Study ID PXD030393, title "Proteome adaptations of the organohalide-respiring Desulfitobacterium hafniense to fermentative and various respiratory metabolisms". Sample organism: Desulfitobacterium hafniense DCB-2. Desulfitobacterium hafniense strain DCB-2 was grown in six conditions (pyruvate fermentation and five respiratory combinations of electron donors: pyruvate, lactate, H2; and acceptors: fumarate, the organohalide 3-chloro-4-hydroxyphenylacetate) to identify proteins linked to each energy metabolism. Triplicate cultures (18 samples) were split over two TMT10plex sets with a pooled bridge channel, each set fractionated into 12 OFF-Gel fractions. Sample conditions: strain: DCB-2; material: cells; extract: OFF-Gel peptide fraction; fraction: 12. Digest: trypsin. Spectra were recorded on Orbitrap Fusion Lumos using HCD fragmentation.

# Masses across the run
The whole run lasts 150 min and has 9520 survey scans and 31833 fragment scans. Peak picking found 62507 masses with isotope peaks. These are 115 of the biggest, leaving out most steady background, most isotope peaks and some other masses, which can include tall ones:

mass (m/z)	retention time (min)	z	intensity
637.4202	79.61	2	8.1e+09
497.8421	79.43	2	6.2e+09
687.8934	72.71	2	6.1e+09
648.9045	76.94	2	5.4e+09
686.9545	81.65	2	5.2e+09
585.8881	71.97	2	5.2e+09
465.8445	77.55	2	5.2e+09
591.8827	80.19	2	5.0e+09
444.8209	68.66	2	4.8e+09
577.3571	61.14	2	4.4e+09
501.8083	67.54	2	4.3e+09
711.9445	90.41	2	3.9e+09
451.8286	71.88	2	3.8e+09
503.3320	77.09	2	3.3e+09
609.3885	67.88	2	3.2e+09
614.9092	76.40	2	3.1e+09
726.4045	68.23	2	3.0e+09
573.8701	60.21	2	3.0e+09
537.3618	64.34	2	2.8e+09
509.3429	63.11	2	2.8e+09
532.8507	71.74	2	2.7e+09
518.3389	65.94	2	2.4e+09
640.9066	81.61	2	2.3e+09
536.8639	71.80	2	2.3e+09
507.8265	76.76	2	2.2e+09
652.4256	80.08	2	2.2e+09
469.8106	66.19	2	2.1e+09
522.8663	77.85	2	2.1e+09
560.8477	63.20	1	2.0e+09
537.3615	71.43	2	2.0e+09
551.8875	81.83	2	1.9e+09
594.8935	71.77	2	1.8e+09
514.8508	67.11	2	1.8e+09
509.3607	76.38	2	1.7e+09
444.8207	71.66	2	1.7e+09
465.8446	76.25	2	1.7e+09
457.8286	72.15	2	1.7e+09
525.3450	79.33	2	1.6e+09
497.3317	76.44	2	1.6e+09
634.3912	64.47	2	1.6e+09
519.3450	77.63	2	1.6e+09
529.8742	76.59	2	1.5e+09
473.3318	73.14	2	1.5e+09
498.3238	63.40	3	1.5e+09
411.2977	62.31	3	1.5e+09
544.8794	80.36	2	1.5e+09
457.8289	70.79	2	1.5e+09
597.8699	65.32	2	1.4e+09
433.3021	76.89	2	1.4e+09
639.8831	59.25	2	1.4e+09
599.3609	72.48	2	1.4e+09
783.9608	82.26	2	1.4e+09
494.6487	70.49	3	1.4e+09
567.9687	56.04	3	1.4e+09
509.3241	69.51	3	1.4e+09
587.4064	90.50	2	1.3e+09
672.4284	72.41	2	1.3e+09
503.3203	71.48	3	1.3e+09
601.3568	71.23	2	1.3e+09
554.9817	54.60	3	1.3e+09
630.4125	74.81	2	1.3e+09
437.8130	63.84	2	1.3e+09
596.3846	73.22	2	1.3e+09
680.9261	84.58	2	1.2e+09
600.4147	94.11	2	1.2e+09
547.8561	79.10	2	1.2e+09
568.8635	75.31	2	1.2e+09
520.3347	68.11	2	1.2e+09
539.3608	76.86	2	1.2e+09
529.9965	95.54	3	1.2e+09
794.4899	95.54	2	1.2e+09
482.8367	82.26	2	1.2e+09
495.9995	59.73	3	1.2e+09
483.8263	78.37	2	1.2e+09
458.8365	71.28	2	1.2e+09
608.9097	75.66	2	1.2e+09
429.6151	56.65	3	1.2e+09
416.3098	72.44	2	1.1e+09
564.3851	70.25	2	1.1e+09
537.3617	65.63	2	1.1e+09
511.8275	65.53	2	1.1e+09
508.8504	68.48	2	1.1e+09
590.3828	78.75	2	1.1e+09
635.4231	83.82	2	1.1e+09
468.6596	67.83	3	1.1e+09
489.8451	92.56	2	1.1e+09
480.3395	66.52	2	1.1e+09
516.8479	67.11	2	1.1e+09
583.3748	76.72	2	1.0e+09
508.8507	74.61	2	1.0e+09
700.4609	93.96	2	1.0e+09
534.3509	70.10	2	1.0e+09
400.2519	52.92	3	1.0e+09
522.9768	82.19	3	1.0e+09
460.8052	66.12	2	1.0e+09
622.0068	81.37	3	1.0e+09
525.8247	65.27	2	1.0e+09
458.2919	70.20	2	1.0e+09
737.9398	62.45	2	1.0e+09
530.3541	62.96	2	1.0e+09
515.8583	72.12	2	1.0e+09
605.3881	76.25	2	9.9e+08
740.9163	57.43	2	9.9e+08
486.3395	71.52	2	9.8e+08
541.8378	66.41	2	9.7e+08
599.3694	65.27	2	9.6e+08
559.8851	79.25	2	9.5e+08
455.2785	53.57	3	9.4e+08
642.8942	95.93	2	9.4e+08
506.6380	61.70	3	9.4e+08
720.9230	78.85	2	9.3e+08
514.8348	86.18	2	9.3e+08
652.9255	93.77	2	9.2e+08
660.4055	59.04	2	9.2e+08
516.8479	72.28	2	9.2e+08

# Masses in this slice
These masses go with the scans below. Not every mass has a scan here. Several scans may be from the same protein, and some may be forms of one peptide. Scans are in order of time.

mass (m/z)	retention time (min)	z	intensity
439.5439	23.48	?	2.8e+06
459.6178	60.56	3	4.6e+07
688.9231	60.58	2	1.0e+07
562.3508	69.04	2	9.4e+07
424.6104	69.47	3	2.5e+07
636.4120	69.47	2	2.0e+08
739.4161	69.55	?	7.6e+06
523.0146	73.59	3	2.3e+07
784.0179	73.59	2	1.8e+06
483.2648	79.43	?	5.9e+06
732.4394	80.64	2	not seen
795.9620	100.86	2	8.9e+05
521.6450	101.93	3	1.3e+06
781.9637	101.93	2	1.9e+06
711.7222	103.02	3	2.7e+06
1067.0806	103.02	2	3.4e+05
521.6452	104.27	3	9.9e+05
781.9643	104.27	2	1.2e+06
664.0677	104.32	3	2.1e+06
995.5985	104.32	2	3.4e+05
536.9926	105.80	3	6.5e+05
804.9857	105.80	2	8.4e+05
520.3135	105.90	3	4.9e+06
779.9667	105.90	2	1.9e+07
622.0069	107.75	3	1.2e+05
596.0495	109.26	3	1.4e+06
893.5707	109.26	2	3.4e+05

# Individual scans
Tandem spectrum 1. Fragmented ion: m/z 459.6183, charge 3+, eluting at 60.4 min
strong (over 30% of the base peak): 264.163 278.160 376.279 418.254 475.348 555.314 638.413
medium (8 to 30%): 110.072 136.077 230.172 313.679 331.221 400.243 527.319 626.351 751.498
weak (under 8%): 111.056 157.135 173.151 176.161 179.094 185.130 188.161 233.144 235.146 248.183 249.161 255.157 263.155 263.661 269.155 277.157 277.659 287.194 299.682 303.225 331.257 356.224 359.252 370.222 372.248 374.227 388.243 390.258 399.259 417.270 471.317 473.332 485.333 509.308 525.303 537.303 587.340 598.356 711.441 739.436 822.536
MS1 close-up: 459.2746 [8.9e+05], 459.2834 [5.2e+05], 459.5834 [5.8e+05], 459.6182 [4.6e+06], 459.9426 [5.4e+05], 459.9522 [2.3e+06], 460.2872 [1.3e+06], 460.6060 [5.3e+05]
Peak labels: 376.279 is y1 +K[TMT6plex] | 475.348 is y2 +V | 638.413 is y3 +Y | 751.498 is y4 +I | 822.536 is y5 +A | 331.221 is b1 +[TMT6plex]-T | 418.254 is b2 +S | 555.314 is b3 +H | 278.160 is b3^2+ | 626.351 is b4 +A | 313.679 is b4^2+ | 739.436 is b5 +I | 370.222 is b5^2+ | 359.252 is y1-17 | 400.243 is b2-18 | 537.303 is b3-18 | 269.155 is b3-18^2+ | 303.225 is a1 | 390.258 is a2 | 527.319 is a3 | 598.356 is a4 | 711.441 is a5 | 157.135 is int(AI-28) | 185.130 is int(AI) | 249.161 is int(IY-28) | 277.157 is int(IY) | 110.072 is Imm-H | 136.077 is Imm-Y | 230.172 is cleaved tag
Interpretation: [TMT6plex]-TSHAIYVK[TMT6plex]
Match probability: 0.99

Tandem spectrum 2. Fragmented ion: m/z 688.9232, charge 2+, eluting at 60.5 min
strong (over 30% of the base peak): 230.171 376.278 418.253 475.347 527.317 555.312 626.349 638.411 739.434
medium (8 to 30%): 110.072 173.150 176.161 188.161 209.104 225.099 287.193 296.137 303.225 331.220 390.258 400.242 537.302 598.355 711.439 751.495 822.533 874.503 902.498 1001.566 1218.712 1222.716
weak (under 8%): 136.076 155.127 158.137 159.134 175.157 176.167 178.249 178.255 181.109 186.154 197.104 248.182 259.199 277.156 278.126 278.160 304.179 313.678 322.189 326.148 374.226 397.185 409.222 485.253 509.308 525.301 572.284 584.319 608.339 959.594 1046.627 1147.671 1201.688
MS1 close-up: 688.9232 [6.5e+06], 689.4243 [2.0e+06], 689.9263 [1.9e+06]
Same neutral mass as scan 1, at another charge and at about the same time. The peaks in common include scan 1's b4, b4^2+, b5, y1, y2, y3, y4 and y5.
Peak labels: 376.278 is y1 +K[TMT6plex] | 475.347 is y2 +V | 638.411 is y3 +Y | 751.495 is y4 +I | 822.533 is y5 +A | 959.594 is y6 +H | 1046.627 is y7 +S | 331.220 is b1 +[TMT6plex]-T | 418.253 is b2 +S | 555.312 is b3 +H | 626.349 is b4 +A | 313.678 is b4^2+ | 739.434 is b5 +I | 902.498 is b6 +Y | 1001.566 is b7 +V | 400.242 is b2-18 | 537.302 is b3-18 | 608.339 is b4-18 | 303.225 is a1 | 390.258 is a2 | 527.317 is a3 | 598.355 is a4 | 711.439 is a5 | 874.503 is a6 | 181.109 is int(HA-28) | 197.104 is int(SH-28) | 209.104 is int(HA) | 225.099 is int(SH) | 277.156 is int(IY) | 278.126 is int(SHA-18) | 296.137 is int(SHA) | 322.189 is int(HAI) | 409.222 is int(SHAI) | 485.253 is int(HAIY) | 110.072 is Imm-H | 136.076 is Imm-Y | 230.171 is cleaved tag
Interpretation: [TMT6plex]-TSHAIYVK[TMT6plex]
Match probability: 0.99

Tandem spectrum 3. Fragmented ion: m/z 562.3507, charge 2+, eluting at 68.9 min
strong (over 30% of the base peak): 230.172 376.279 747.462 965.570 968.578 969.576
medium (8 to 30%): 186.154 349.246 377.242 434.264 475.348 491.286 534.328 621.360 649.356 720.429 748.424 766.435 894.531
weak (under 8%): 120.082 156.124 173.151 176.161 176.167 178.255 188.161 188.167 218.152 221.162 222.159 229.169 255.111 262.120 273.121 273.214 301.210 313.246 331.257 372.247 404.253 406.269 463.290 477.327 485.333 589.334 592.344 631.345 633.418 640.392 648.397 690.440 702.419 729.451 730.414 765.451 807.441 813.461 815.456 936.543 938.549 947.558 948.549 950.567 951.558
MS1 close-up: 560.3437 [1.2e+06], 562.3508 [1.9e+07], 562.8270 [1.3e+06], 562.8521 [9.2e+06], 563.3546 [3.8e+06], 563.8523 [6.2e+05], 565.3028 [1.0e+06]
Peak labels: 376.279 is y1 +K[TMT6plex] | 633.418 is y4 +SLG | 690.440 is y5 +G | 747.462 is y6 +G | 377.242 is b1 +[TMT6plex]-F | 434.264 is b2 +G | 491.286 is b3 +G | 748.424 is b6 +SLG | 729.451 is y6-18 | 730.414 is b6-18 | 349.246 is a1 | 406.269 is a2 | 463.290 is a3 | 720.429 is a6 | 120.082 is Imm-F | 230.172 is cleaved tag
Interpretation: [TMT6plex]-FGGSLGK[TMT6plex]
Match probability: 0.45
Runners-up: another sequence or form (0.55)

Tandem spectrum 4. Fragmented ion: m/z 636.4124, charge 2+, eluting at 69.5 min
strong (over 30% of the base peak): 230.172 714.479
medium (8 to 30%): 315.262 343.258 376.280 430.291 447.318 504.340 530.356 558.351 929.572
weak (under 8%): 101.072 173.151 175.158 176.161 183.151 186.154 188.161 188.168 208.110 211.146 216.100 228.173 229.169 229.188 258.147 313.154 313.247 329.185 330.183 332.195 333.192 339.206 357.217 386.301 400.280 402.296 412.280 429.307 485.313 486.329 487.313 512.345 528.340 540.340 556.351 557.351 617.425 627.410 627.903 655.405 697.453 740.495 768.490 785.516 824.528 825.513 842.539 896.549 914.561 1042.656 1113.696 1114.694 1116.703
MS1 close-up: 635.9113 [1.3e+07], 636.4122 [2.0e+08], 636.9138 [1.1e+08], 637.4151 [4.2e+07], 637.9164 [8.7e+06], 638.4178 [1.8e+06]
Peak labels: 376.280 is y1 +K[TMT6plex] | 504.340 is y2 +Q | 617.425 is y3 +I | 714.479 is y4 +P | 842.539 is y5 +Q | 929.572 is y6 +S | 343.258 is b1 +[TMT6plex]-I | 430.291 is b2 +S | 558.351 is b3 +Q | 655.405 is b4 +P | 768.490 is b5 +I | 896.549 is b6 +Q | 486.329 is y2-18 | 487.313 is y2-17 | 697.453 is y4-17 | 825.513 is y5-17 | 412.280 is b2-18 | 540.340 is b3-18 | 315.262 is a1 | 402.296 is a2 | 530.356 is a3 | 740.495 is a5 | 627.410 is p-18^2+ | 627.903 is p-17^2+ | 183.151 is int(PI-28) | 211.146 is int(PI) | 216.100 is int(SQ) | 313.154 is int(SQP) | 339.206 is int(QPI) | 101.072 is Imm-Q | 230.172 is cleaved tag
Interpretation: [TMT6plex]-ISQPIQK[TMT6plex]
Match probability: 0.99

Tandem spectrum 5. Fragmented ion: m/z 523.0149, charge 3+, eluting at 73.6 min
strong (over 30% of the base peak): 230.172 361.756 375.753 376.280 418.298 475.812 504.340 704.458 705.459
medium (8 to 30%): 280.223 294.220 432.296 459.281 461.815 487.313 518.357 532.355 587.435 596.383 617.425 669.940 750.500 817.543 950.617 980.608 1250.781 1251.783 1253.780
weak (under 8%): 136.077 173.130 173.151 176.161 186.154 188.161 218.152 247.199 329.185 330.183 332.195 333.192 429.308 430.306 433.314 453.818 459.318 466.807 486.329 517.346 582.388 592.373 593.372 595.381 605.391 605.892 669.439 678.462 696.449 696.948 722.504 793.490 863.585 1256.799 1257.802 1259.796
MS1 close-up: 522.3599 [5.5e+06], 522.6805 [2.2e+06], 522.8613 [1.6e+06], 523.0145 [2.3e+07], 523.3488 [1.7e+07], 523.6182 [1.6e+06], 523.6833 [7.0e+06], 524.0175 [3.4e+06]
Peak labels: 376.280 is y1 +K[TMT6plex] | 504.340 is y2 +Q | 617.425 is y3 +I | 704.458 is y4 +S | 817.543 is y5 +I | 980.608 is y6 +Y | 587.435 is b1 +[TMT6plex]-K[TMT6plex] | 294.220 is b1^2+ | 750.500 is b2 +Y | 375.753 is b2^2+ | 863.585 is b3 +I | 432.296 is b3^2+ | 950.617 is b4 +S | 475.812 is b4^2+ | 532.355 is b5^2+ +I | 596.383 is b6^2+ +Q | 486.329 is y2-18 | 487.313 is y2-17 | 466.807 is b4-18^2+ | 722.504 is a2 | 517.346 is p-17^3+ | 329.185 is int(SIQ) | 136.077 is Imm-Y | 230.172 is cleaved tag
Interpretation: [TMT6plex]-K[TMT6plex]YISIQK[TMT6plex]
Match probability: 0.99

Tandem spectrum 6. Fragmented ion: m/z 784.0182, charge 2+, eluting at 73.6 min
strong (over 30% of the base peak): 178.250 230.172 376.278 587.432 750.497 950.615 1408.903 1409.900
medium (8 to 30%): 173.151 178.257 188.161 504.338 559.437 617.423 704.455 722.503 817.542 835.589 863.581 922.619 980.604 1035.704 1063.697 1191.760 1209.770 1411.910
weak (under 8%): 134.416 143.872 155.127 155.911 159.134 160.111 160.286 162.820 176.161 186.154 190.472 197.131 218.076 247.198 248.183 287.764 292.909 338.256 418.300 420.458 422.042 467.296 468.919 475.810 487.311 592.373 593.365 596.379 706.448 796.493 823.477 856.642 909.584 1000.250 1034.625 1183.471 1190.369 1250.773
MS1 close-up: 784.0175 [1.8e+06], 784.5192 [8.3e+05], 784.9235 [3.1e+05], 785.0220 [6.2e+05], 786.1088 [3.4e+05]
Same neutral mass as scan 5, at another charge and at about the same time. Shared peaks include scan 5's b4^2+, b6^2+, y1, y2, y3, y4, y5 and y6.
Peak labels: 376.278 is y1 +K[TMT6plex] | 504.338 is y2 +Q | 617.423 is y3 +I | 704.455 is y4 +S | 817.542 is y5 +I | 980.604 is y6 +Y | 587.432 is b1 +[TMT6plex]-K[TMT6plex] | 750.497 is b2 +Y | 863.581 is b3 +I | 950.615 is b4 +S | 475.810 is b4^2+ | 1063.697 is b5 +I | 1191.760 is b6 +Q | 596.379 is b6^2+ | 487.311 is y2-17 | 467.296 is b4-17^2+ | 559.437 is a1 | 722.503 is a2 | 835.589 is a3 | 922.619 is a4 | 1035.704 is a5 | 230.172 is cleaved tag
Interpretation: [TMT6plex]-K[TMT6plex]YISIQK[TMT6plex]
Match probability: 0.99

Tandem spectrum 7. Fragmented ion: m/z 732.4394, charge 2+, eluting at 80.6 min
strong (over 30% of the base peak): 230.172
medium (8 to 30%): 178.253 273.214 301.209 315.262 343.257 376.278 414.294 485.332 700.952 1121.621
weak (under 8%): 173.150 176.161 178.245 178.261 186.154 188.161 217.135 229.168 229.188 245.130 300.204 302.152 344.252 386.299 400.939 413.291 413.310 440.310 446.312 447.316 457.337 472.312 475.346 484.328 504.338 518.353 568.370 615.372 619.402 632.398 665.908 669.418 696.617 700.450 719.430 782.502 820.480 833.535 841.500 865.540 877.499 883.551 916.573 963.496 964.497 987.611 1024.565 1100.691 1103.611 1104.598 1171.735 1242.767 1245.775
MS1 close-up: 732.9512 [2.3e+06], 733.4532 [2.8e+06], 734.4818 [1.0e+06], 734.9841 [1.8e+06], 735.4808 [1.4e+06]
Peak labels: 376.278 is y1 +K[TMT6plex] | 504.338 is y2 +Q | 632.398 is y3 +Q | 719.430 is y4 +S | 820.480 is y5 +T | 877.499 is y6 +G | 1024.565 is y7 +F | 1121.621 is y8 +P | 343.257 is b1 +[TMT6plex]-I | 440.310 is b2 +P | 615.372 is y3-17 | 1103.611 is y8-18 | 1104.598 is y8-17 | 315.262 is a1 | 302.152 is int(PFG) | 230.172 is cleaved tag
Interpretation: [TMT6plex]-IPFGTSQQK[TMT6plex]
Match probability: 0.99

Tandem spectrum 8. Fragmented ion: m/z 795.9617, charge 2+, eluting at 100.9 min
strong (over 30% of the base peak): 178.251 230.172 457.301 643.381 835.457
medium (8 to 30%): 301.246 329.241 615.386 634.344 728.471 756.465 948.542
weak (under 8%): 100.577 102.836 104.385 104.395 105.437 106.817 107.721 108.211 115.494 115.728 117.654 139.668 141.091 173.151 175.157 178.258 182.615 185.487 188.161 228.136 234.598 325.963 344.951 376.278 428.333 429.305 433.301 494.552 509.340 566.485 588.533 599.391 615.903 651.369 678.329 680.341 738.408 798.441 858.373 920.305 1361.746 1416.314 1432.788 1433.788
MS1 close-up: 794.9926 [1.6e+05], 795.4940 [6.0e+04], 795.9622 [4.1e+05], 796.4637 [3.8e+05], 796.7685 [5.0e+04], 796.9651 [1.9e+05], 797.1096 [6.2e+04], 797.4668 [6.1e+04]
Peak labels: 376.278 is y1 +K[TMT6plex] | 433.301 is y2 +G | 651.369 is y3 +W[Dioxidation] | 738.408 is y4 +S | 835.457 is y5 +P | 948.542 is y6 +I | 329.241 is b1 +[TMT6plex]-V | 457.301 is b2 +Q | 643.381 is b3 +W | 756.465 is b4 +I | 634.344 is y3-17 | 301.246 is a1 | 429.305 is a2 | 615.386 is a3 | 728.471 is a4 | 230.172 is cleaved tag
Interpretation: [TMT6plex]-VQWIPSW[Dioxidation]GK[TMT6plex]
Match probability: 0.90

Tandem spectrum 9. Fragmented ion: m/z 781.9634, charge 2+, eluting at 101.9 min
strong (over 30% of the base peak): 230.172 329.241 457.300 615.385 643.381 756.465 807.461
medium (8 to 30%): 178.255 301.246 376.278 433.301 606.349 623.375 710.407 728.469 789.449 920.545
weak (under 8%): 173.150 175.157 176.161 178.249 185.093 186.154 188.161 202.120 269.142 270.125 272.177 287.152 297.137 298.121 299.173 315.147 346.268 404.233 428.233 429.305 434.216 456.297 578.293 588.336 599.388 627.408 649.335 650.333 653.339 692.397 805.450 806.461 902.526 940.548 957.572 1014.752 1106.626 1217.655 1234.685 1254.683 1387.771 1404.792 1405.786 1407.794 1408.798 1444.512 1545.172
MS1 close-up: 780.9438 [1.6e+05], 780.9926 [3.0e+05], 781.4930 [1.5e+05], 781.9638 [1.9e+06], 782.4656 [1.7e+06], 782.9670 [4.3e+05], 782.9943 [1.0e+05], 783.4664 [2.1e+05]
Relative to scan 8, the neutral mass is about 28.00 Da lighter. Recurring here: that scan's b1, b2, b3, b4, y1 and y2. Shifted by that mass: scan 8's y3 to 623.375, y4 to 710.407, y5 to 807.461, y6 to 920.545.
Peak labels: 376.278 is y1 +K[TMT6plex] | 433.301 is y2 +G | 623.375 is y3 +W[Trp->Kynurenin] | 710.407 is y4 +S | 807.461 is y5 +P | 404.233 is y5^2+ | 920.545 is y6 +I | 1106.626 is y7 +W | 1234.685 is y8 +Q | 329.241 is b1 +[TMT6plex]-V | 457.300 is b2 +Q | 643.381 is b3 +W | 756.465 is b4 +I | 940.548 is b6 +PS | 606.349 is y3-17 | 692.397 is y4-18 | 789.449 is y5-18 | 902.526 is y6-18 | 1217.655 is y8-17 | 301.246 is a1 | 429.305 is a2 | 615.385 is a3 | 728.469 is a4 | 185.093 is int(PS) | 287.152 is int(QW-28) | 315.147 is int(QW) | 428.233 is int(QWI) | 230.172 is cleaved tag
Interpretation: [TMT6plex]-VQWIPSW[Trp->Kynurenin]GK[TMT6plex]
Match probability: 0.90

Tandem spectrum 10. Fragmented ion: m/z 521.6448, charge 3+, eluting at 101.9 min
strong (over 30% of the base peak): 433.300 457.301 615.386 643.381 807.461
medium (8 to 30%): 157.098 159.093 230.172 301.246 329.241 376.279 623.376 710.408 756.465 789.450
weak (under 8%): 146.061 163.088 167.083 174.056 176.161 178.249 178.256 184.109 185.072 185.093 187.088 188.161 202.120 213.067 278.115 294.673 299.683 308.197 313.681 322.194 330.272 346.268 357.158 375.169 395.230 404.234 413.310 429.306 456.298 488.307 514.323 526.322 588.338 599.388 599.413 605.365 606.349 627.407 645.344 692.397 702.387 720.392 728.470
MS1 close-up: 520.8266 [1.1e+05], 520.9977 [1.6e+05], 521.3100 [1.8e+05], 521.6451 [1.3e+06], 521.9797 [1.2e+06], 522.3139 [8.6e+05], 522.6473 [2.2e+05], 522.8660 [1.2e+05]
The same neutral mass as scan 9, in a different charge state and at about the same time. Shared peaks include that scan's b3, b4, y1, y2, y3, y4, y5 and y5^2+.
Peak labels: 376.279 is y1 +K[TMT6plex] | 433.300 is y2 +G | 623.376 is y3 +W[Trp->Kynurenin] | 710.408 is y4 +S | 807.461 is y5 +P | 404.234 is y5^2+ | 329.241 is b1 +[TMT6plex]-V | 457.301 is b2 +Q | 643.381 is b3 +W | 756.465 is b4 +I | 605.365 is y3-18 | 606.349 is y3-17 | 692.397 is y4-18 | 789.450 is y5-18 | 395.230 is y5-18^2+ | 301.246 is a1 | 429.306 is a2 | 615.386 is a3 | 728.470 is a4 | 157.098 is int(PS-28) | 167.083 is int(PS-18) | 185.093 is int(PS) | 278.115 is int(SW[Trp->Kynurenin]) | 357.158 is int(PSW[Trp->Kynurenin]-18) | 375.169 is int(PSW[Trp->Kynurenin]) | 159.093 is Imm-W | 230.172 is cleaved tag
Interpretation: [TMT6plex]-VQWIPSW[Trp->Kynurenin]GK[TMT6plex]
Match probability: 0.90

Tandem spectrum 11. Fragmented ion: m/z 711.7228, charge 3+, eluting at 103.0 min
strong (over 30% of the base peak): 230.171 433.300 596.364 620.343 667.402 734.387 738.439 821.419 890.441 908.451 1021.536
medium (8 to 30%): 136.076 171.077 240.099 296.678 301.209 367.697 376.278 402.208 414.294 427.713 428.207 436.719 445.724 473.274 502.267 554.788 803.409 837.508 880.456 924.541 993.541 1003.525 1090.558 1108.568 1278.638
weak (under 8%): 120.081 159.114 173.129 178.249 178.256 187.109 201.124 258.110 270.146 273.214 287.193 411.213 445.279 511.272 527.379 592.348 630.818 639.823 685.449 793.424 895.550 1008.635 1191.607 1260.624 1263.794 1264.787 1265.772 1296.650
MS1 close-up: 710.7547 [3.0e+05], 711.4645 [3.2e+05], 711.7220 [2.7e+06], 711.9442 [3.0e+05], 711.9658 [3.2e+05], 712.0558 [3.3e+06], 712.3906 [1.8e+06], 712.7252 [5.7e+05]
Peak labels: 376.278 is y1 +K[TMT6plex] | 433.300 is y2 +G | 596.364 is y3 +Y | 667.402 is y4 +A | 738.439 is y5 +A | 837.508 is y6 +V | 924.541 is y7 +S | 287.193 is b1 +[TMT6plex]-G | 473.274 is b2 +W | 620.343 is b3 +F | 734.387 is b4 +N | 821.419 is b5 +S | 908.451 is b6 +S | 1021.536 is b7 +L | 1108.568 is b8 +S | 1296.650 is b10 +TS | 803.409 is b5-18 | 890.441 is b6-18 | 1003.525 is b7-18 | 1090.558 is b8-18 | 1191.607 is b9-18 | 1278.638 is b10-18 | 445.279 is a2 | 592.348 is a3 | 793.424 is a5 | 880.456 is a6 | 993.541 is a7 | 159.114 is int(SV-28) | 173.129 is int(SL-28) | 187.109 is int(SV) | 201.124 is int(SL) | 120.081 is Imm-F | 136.076 is Imm-Y | 230.171 is cleaved tag
Interpretation: [TMT6plex]-GWFNSSLSTSVAAYGK[TMT6plex]
Match probability: 0.99

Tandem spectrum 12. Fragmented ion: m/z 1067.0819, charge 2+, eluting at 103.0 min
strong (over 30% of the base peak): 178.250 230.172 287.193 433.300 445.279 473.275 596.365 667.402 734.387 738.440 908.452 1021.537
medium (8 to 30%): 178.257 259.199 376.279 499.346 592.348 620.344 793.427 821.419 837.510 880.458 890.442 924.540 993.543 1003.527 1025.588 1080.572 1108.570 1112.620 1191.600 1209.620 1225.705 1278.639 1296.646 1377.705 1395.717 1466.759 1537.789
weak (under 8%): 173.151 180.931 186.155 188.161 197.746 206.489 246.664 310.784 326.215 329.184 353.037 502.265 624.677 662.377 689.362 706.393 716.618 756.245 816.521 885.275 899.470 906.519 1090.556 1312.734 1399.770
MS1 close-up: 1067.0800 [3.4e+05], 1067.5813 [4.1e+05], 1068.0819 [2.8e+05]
Same neutral mass as scan 11, at another charge and at about the same time. Recurring here: that scan's b10, y1, y2, y3, y4, y5, y6 and y7.
Peak labels: 376.279 is y1 +K[TMT6plex] | 433.300 is y2 +G | 596.365 is y3 +Y | 667.402 is y4 +A | 738.440 is y5 +A | 837.510 is y6 +V | 924.540 is y7 +S | 1025.588 is y8 +T | 1112.620 is y9 +S | 1225.705 is y10 +L | 1312.734 is y11 +S | 1399.770 is y12 +S | 287.193 is b1 +[TMT6plex]-G | 473.275 is b2 +W | 620.344 is b3 +F | 734.387 is b4 +N | 821.419 is b5 +S | 908.452 is b6 +S | 1021.537 is b7 +L | 1108.570 is b8 +S | 1209.620 is b9 +T | 1296.646 is b10 +S | 1395.717 is b11 +V | 1466.759 is b12 +A | 1537.789 is b13 +A | 890.442 is b6-18 | 1003.527 is b7-18 | 1090.556 is b8-18 | 1191.600 is b9-18 | 1278.639 is b10-18 | 1377.705 is b11-18 | 259.199 is a1 | 445.279 is a2 | 592.348 is a3 | 706.393 is a4 | 793.427 is a5 | 880.458 is a6 | 993.543 is a7 | 1080.572 is a8 | 329.184 is int(SVAA) | 230.172 is cleaved tag
Interpretation: [TMT6plex]-GWFNSSLSTSVAAYGK[TMT6plex]
Match probability: 0.99

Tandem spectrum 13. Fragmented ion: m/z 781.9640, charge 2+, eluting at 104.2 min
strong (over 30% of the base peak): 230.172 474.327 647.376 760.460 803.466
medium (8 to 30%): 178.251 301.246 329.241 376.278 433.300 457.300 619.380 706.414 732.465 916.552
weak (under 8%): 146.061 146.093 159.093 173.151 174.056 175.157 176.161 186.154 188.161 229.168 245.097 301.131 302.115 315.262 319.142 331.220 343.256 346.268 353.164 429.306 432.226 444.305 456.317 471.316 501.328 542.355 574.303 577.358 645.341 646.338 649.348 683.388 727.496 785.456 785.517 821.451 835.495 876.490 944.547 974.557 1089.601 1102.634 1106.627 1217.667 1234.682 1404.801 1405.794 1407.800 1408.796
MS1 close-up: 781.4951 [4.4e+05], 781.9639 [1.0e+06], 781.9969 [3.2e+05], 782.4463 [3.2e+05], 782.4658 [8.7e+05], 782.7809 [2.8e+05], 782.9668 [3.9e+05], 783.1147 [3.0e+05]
Same neutral mass as scan 10, in a different charge state, but 2 min later. A modification may sit on another residue here, which would move the fragments between the two sites. Recurring here: that scan's b1, b2, y1 and y2.
Peak labels: 376.278 is y1 +K[TMT6plex] | 433.300 is y2 +G | 619.380 is y3 +W | 706.414 is y4 +S | 803.466 is y5 +P | 916.552 is y6 +I | 1106.627 is y7 +W[Trp->Kynurenin] | 1234.682 is y8 +Q | 329.241 is b1 +[TMT6plex]-V | 457.300 is b2 +Q | 647.376 is b3 +W[Trp->Kynurenin] | 760.460 is b4 +I | 944.547 is b6 +PS | 785.456 is y5-18 | 1089.601 is y7-17 | 1217.667 is y8-17 | 301.246 is a1 | 429.306 is a2 | 732.465 is a4 | 319.142 is int(QW[Trp->Kynurenin]) | 432.226 is int(QW[Trp->Kynurenin]I) | 159.093 is Imm-W | 230.172 is cleaved tag
Interpretation: [TMT6plex]-VQW[Trp->Kynurenin]IPSWGK[TMT6plex]
Match probability: 0.90

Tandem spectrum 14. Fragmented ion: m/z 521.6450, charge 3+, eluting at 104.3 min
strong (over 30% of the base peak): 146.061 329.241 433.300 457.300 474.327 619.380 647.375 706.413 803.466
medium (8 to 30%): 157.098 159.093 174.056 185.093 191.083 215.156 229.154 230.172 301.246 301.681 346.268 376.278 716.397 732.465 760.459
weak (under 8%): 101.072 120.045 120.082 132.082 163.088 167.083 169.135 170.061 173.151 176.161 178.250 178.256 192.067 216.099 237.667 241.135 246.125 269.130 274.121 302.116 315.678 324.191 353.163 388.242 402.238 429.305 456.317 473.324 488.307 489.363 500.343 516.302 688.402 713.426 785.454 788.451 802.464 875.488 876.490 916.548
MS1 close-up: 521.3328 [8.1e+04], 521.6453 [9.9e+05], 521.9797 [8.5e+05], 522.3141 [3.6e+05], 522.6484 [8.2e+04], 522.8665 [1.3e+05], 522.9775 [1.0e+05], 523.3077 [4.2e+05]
Same neutral mass as scan 13, at another charge and at about the same time. The peaks in common include scan 13's b3, b4, y1, y2, y3, y4, y5 and y6.
Peak labels: 376.278 is y1 +K[TMT6plex] | 433.300 is y2 +G | 619.380 is y3 +W | 706.413 is y4 +S | 803.466 is y5 +P | 402.238 is y5^2+ | 916.548 is y6 +I | 329.241 is b1 +[TMT6plex]-V | 457.300 is b2 +Q | 647.375 is b3 +W[Trp->Kynurenin] | 760.459 is b4 +I | 301.681 is y3-17^2+ | 688.402 is y4-18 | 785.454 is y5-18 | 301.246 is a1 | 429.305 is a2 | 732.465 is a4 | 157.098 is int(PS-28) | 167.083 is int(PS-18) | 185.093 is int(PS) | 246.125 is int(SW-28) | 274.121 is int(SW) | 101.072 is Imm-Q | 159.093 is Imm-W | 230.172 is cleaved tag
Interpretation: [TMT6plex]-VQW[Trp->Kynurenin]IPSWGK[TMT6plex]
Match probability: 0.90

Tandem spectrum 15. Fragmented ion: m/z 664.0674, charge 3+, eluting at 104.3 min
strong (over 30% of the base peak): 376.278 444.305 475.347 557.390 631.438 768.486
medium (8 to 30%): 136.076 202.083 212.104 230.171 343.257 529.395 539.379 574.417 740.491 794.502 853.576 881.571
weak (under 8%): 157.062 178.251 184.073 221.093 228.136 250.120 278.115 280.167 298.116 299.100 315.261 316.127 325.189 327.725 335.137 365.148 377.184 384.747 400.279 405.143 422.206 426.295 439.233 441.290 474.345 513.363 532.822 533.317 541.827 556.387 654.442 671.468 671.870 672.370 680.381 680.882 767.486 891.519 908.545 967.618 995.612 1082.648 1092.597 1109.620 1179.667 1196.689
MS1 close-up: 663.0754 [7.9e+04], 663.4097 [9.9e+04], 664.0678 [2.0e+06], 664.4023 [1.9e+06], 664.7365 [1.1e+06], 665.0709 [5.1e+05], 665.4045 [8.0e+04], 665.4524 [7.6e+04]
Peak labels: 376.278 is y1 +K[TMT6plex] | 475.347 is y2 +V | 574.417 is y3 +V | 631.438 is y4 +G | 794.502 is y5 +Y | 908.545 is y6 +N | 1109.620 is y8 +NS | 343.257 is b1 +[TMT6plex]-I | 444.305 is b2 +T | 557.390 is b3 +L | 654.442 is b4 +P | 768.486 is b5 +N | 881.571 is b6 +L | 995.612 is b7 +N | 1082.648 is b8 +S | 1196.689 is b9 +N | 891.519 is y6-17 | 1092.597 is y8-17 | 426.295 is b2-18 | 539.379 is b3-18 | 1179.667 is b9-17 | 315.261 is a1 | 529.395 is a3 | 740.491 is a5 | 853.576 is a6 | 967.618 is a7 | 184.073 is int(NS-18) | 202.083 is int(NS) | 212.104 is int(PN) | 221.093 is int(YG) | 228.136 is int(NL) | 250.120 is int(NY-28) | 278.115 is int(NY) | 298.116 is int(NSN-18) | 316.127 is int(NSN) | 325.189 is int(LPN) | 335.137 is int(NYG) | 365.148 is int(SNY) | 439.233 is int(PNLN) | 136.076 is Imm-Y | 230.171 is cleaved tag
Interpretation: [TMT6plex]-ITLPNLNSNYGVVK[TMT6plex]
Match probability: 0.99

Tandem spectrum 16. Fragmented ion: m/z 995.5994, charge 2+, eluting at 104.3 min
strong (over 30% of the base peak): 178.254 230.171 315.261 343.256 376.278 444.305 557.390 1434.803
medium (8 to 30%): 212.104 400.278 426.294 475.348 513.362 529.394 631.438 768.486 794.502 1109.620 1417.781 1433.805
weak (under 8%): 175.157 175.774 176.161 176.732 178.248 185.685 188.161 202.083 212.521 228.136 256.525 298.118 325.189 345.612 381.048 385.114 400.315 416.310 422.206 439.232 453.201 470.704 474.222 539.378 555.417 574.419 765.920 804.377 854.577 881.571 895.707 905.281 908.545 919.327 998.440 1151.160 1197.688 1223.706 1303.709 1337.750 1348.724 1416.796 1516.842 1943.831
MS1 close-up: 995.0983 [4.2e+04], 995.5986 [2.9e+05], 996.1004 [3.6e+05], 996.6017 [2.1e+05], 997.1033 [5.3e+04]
Same neutral mass as scan 15, at another charge and at about the same time. The peaks in common include that scan's b6, y1, y2, y3, y4, y5, y6 and y8.
Peak labels: 376.278 is y1 +K[TMT6plex] | 475.348 is y2 +V | 574.419 is y3 +V | 631.438 is y4 +G | 794.502 is y5 +Y | 908.545 is y6 +N | 1109.620 is y8 +NS | 1433.805 is y11 +PNL | 343.256 is b1 +[TMT6plex]-I | 444.305 is b2 +T | 557.390 is b3 +L | 768.486 is b5 +PN | 881.571 is b6 +L | 426.294 is b2-18 | 539.378 is b3-18 | 315.261 is a1 | 416.310 is a2 | 529.394 is a3 | 202.083 is int(NS) | 212.104 is int(PN) | 228.136 is int(NL) | 325.189 is int(LPN) | 439.232 is int(PNLN) | 230.171 is cleaved tag
Interpretation: [TMT6plex]-ITLPNLNSNYGVVK[TMT6plex]
Match probability: 0.99

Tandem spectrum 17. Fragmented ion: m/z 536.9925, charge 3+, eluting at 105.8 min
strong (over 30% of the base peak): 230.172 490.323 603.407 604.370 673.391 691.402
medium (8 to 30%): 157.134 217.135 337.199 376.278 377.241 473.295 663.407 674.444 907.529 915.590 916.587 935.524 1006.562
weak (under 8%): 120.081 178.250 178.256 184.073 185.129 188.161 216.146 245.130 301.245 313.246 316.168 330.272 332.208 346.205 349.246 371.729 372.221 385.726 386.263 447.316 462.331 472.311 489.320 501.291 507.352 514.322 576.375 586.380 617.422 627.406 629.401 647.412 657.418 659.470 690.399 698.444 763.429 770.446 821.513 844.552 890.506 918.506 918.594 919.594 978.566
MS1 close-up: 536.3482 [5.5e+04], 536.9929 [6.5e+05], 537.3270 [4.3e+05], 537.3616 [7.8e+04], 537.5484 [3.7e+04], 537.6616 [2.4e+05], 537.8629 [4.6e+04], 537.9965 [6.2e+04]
Peak labels: 376.278 is y1 +K[TMT6plex] | 603.407 is y3 +IN | 674.444 is y4 +A | 821.513 is y5 +F | 377.241 is b1 +[TMT6plex]-F | 490.323 is b2 +L | 604.370 is b3 +N | 691.402 is b4 +S | 935.524 is b6 +PF | 1006.562 is b7 +A | 473.295 is y2-17 | 586.380 is y3-17 | 657.418 is y4-17 | 472.311 is b2-18 | 673.391 is b4-18 | 770.446 is b5-18 | 918.506 is b6-17 | 349.246 is a1 | 462.331 is a2 | 576.375 is a3 | 663.407 is a4 | 907.529 is a6 | 978.566 is a7 | 157.134 is int(AI-28) | 185.129 is int(AI) | 217.135 is int(PF-28) | 245.130 is int(PF) | 316.168 is int(PFA) | 120.081 is Imm-F | 230.172 is cleaved tag
Interpretation: [TMT6plex]-FLNSPFAINK[TMT6plex]
Match probability: 0.99

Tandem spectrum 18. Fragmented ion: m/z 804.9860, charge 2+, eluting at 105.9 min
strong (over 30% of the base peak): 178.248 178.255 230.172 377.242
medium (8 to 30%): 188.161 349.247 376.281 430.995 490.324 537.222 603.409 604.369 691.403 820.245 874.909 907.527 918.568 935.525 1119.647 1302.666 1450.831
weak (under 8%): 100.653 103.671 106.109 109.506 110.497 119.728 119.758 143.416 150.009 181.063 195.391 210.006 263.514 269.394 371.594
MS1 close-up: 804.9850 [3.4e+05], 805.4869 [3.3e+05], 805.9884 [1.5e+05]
Same neutral mass as scan 17, in a different charge state and at about the same time. The peaks in common include scan 17's b1, b2, b3, b4, b6, y1 and y3.
Peak labels: 376.281 is y1 +K[TMT6plex] | 603.409 is y3 +IN | 918.568 is y6 +PFA | 377.242 is b1 +[TMT6plex]-F | 490.324 is b2 +L | 604.369 is b3 +N | 691.403 is b4 +S | 935.525 is b6 +PF | 1119.647 is b8 +AI | 349.247 is a1 | 907.527 is a6 | 230.172 is cleaved tag
Interpretation: [TMT6plex]-FLNSPFAINK[TMT6plex]
Match probability: 0.99

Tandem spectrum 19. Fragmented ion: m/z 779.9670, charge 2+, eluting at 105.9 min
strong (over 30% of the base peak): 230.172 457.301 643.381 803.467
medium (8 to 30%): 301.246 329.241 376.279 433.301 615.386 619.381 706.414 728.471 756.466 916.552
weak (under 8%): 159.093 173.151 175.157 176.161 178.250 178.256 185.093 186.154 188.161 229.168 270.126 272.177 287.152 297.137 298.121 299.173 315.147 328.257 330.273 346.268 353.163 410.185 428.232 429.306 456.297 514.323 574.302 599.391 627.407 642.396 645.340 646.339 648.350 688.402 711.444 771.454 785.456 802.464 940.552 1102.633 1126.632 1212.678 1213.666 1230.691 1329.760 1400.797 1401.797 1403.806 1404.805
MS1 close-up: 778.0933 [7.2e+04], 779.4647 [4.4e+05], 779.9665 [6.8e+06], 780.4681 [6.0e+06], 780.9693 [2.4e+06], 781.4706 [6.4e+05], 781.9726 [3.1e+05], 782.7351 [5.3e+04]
Relative to scan 9, this peptide measures about 3.99 Da lighter. Recurring here: scan 9's b1, b2, b3, b4, b6, y1 and y2. Moved by the same mass: that scan's y3 to 619.381, y4 to 706.414, y5 to 803.467, y6 to 916.552, y7 to 1102.633.
Peak labels: 376.279 is y1 +K[TMT6plex] | 433.301 is y2 +G | 619.381 is y3 +W | 706.414 is y4 +S | 803.467 is y5 +P | 916.552 is y6 +I | 1102.633 is y7 +W | 1230.691 is y8 +Q | 329.241 is b1 +[TMT6plex]-V | 457.301 is b2 +Q | 643.381 is b3 +W | 756.466 is b4 +I | 940.552 is b6 +PS | 1126.632 is b7 +W | 688.402 is y4-18 | 785.456 is y5-18 | 1212.678 is y8-18 | 1213.666 is y8-17 | 301.246 is a1 | 429.306 is a2 | 615.386 is a3 | 728.471 is a4 | 771.454 is p-17^2+ | 185.093 is int(PS) | 287.152 is int(QW-28) | 315.147 is int(QW) | 428.232 is int(QWI) | 159.093 is Imm-W | 230.172 is cleaved tag
Interpretation: [TMT6plex]-VQWIPSWGK[TMT6plex]
Match probability: 0.99

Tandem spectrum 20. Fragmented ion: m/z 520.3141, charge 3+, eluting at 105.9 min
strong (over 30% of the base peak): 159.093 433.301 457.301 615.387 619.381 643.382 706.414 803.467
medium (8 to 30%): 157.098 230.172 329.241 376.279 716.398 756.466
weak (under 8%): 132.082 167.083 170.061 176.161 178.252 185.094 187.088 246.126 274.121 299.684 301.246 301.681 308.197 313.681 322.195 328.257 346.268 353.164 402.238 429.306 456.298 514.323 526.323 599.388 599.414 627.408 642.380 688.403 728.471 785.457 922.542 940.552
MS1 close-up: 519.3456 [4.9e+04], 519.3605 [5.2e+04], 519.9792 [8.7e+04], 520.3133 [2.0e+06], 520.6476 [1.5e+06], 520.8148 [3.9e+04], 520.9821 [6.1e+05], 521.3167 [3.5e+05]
Same neutral mass as scan 19, at another charge and at about the same time. Recurring here: that scan's b3, b4, b6, y1, y2, y3, y4 and y5.
Peak labels: 376.279 is y1 +K[TMT6plex] | 433.301 is y2 +G | 619.381 is y3 +W | 706.414 is y4 +S | 803.467 is y5 +P | 402.238 is y5^2+ | 329.241 is b1 +[TMT6plex]-V | 457.301 is b2 +Q | 643.382 is b3 +W | 756.466 is b4 +I | 940.552 is b6 +PS | 301.681 is y3-17^2+ | 688.403 is y4-18 | 785.457 is y5-18 | 922.542 is b6-18 | 301.246 is a1 | 429.306 is a2 | 615.387 is a3 | 728.471 is a4 | 157.098 is int(PS-28) | 167.083 is int(PS-18) | 185.094 is int(PS) | 246.126 is int(SW-28) | 274.121 is int(SW) | 159.093 is Imm-W | 230.172 is cleaved tag
Interpretation: [TMT6plex]-VQWIPSWGK[TMT6plex]
Match probability: 0.99

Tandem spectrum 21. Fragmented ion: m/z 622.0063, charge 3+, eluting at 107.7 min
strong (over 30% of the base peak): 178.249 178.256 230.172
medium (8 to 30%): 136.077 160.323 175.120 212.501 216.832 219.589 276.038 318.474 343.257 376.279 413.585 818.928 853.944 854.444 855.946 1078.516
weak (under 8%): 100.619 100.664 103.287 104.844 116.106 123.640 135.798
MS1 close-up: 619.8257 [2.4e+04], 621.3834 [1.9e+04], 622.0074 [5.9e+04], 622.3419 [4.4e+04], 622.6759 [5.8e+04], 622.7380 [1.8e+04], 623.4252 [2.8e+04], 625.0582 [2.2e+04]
Peak labels: nothing assigned
Interpretation: not identified

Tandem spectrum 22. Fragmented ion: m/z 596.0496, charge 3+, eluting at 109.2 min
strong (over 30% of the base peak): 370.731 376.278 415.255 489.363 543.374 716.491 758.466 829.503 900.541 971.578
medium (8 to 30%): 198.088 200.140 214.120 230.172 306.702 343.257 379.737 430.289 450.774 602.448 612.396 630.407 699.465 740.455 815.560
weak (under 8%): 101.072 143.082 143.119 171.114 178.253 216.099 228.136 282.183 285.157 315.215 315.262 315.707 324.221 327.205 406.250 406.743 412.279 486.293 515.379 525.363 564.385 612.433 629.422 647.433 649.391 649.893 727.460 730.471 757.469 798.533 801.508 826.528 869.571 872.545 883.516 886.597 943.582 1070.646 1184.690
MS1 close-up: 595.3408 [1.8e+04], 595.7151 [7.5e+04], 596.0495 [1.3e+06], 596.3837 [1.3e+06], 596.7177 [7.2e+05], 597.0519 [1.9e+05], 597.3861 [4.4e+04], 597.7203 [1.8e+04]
Peak labels: 376.278 is y1 +K[TMT6plex] | 489.363 is y2 +L | 602.448 is y3 +L | 716.491 is y4 +N | 815.560 is y5 +V | 886.597 is y6 +A | 343.257 is b1 +[TMT6plex]-L | 430.289 is b2 +S | 543.374 is b3 +L | 630.407 is b4 +S | 758.466 is b5 +Q | 829.503 is b6 +A | 900.541 is b7 +A | 971.578 is b8 +A | 1070.646 is b9 +V | 1184.690 is b10 +N | 699.465 is y4-17 | 798.533 is y5-17 | 869.571 is y6-17 | 412.279 is b2-18 | 525.363 is b3-18 | 612.396 is b4-18 | 740.455 is b5-18 | 883.516 is b7-17 | 315.262 is a1 | 515.379 is a3 | 730.471 is a5 | 801.508 is a6 | 872.545 is a7 | 943.582 is a8 | 143.082 is int(AA) | 143.119 is int(AV-28) | 171.114 is int(AV) | 198.088 is int(SQ-18) | 200.140 is int(NL-28) | 214.120 is int(VN) | 216.099 is int(SQ) | 228.136 is int(NL) | 285.157 is int(AVN) | 327.205 is int(VNL) | 101.072 is Imm-Q | 230.172 is cleaved tag
Interpretation: [TMT6plex]-LSLSQAAAVNLLK[TMT6plex]
Match probability: 0.99

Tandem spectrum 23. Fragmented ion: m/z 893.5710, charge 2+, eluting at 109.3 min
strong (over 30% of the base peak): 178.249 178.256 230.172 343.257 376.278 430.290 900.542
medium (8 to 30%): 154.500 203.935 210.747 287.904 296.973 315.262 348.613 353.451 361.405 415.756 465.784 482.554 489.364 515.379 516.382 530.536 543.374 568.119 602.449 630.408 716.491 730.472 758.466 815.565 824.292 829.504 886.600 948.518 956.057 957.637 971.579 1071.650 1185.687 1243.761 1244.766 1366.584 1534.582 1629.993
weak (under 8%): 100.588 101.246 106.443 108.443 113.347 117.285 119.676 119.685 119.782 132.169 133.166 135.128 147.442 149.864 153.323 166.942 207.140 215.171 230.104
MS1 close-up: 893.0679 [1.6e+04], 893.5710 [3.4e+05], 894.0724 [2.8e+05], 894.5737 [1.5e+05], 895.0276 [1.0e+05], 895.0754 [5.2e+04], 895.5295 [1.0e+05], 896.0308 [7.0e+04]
Same neutral mass as scan 22, in a different charge state and at about the same time. Shared peaks include that scan's b7, b8, y1, y2, y3, y4, y5 and y6.
Peak labels: 376.278 is y1 +K[TMT6plex] | 489.364 is y2 +L | 602.449 is y3 +L | 716.491 is y4 +N | 815.565 is y5 +V | 886.600 is y6 +A | 957.637 is y7 +A | 1243.761 is y10 +SQA | 343.257 is b1 +[TMT6plex]-L | 430.290 is b2 +S | 543.374 is b3 +L | 630.408 is b4 +S | 758.466 is b5 +Q | 829.504 is b6 +A | 900.542 is b7 +A | 971.579 is b8 +A | 315.262 is a1 | 515.379 is a3 | 730.472 is a5 | 230.172 is cleaved tag | 1244.766 is y10 13C
Interpretation: [TMT6plex]-LSLSQAAAVNLLK[TMT6plex]
Match probability: 0.99

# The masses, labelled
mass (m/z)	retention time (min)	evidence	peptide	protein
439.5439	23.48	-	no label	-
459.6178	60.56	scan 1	[TMT6plex]-TSHAIYVK[TMT6plex]	ileS
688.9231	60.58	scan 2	[TMT6plex]-TSHAIYVK[TMT6plex]	ileS
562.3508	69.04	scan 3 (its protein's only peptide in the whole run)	[TMT6plex]-FGGSLGK[TMT6plex] (only a guess)	Uncharacterized protein (B8FUY1), if the peptide is right (rests on one peptide)
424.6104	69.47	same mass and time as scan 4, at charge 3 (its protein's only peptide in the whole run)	[TMT6plex]-ISQPIQK[TMT6plex]	Methyl-accepting chemotaxis sensory transducer (B8G0T2) (rests on one peptide)
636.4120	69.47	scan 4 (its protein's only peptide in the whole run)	[TMT6plex]-ISQPIQK[TMT6plex]	Methyl-accepting chemotaxis sensory transducer (B8G0T2) (rests on one peptide)
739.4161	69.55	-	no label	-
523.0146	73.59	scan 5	[TMT6plex]-K[TMT6plex]YISIQK[TMT6plex]	ileS
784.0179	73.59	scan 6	[TMT6plex]-K[TMT6plex]YISIQK[TMT6plex]	ileS
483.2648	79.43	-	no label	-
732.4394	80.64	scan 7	[TMT6plex]-IPFGTSQQK[TMT6plex]	Putative transcriptional regulator (B8FXU7)
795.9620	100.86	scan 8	[TMT6plex]-VQWIPSW[Dioxidation]GK[TMT6plex]	ileS
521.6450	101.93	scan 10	[TMT6plex]-VQWIPSW[Trp->Kynurenin]GK[TMT6plex]	ileS
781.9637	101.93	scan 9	[TMT6plex]-VQWIPSW[Trp->Kynurenin]GK[TMT6plex]	ileS
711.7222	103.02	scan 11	[TMT6plex]-GWFNSSLSTSVAAYGK[TMT6plex]	ileS
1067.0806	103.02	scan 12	[TMT6plex]-GWFNSSLSTSVAAYGK[TMT6plex]	ileS
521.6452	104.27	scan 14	[TMT6plex]-VQW[Trp->Kynurenin]IPSWGK[TMT6plex]	ileS
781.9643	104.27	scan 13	[TMT6plex]-VQW[Trp->Kynurenin]IPSWGK[TMT6plex]	ileS
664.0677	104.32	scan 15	[TMT6plex]-ITLPNLNSNYGVVK[TMT6plex]	Putative transcriptional regulator (B8FXU7)
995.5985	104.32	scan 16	[TMT6plex]-ITLPNLNSNYGVVK[TMT6plex]	Putative transcriptional regulator (B8FXU7)
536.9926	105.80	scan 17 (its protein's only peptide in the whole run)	[TMT6plex]-FLNSPFAINK[TMT6plex]	HAD superfamily hydrolase-like protein (B8FTU3) (rests on one peptide)
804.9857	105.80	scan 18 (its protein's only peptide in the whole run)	[TMT6plex]-FLNSPFAINK[TMT6plex]	HAD superfamily hydrolase-like protein (B8FTU3) (rests on one peptide)
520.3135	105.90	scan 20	[TMT6plex]-VQWIPSWGK[TMT6plex]	ileS
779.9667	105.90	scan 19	[TMT6plex]-VQWIPSWGK[TMT6plex]	ileS
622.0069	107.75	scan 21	no label	-
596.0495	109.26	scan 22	[TMT6plex]-LSLSQAAAVNLLK[TMT6plex]	Putative transcriptional regulator (B8FXU7)
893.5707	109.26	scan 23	[TMT6plex]-LSLSQAAAVNLLK[TMT6plex]	Putative transcriptional regulator (B8FXU7)

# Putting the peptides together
- Scans 1, 2, 5, 6, 8, 9, 10, 11, 12, 13, 14, 19 and 20: 4 peptides of Isoleucine--tRNA ligase (ileS, B8FT35). These scans cover residues 131-137, 205-212, 429-437 and 560-575 of its 922 residues.
- Scans 7, 15, 16, 22 and 23: 3 peptides of Putative transcriptional regulator (Dhaf_4703, B8FXU7). These scans cover residues 162-170, 355-368 and 399-411 of its 433 residues.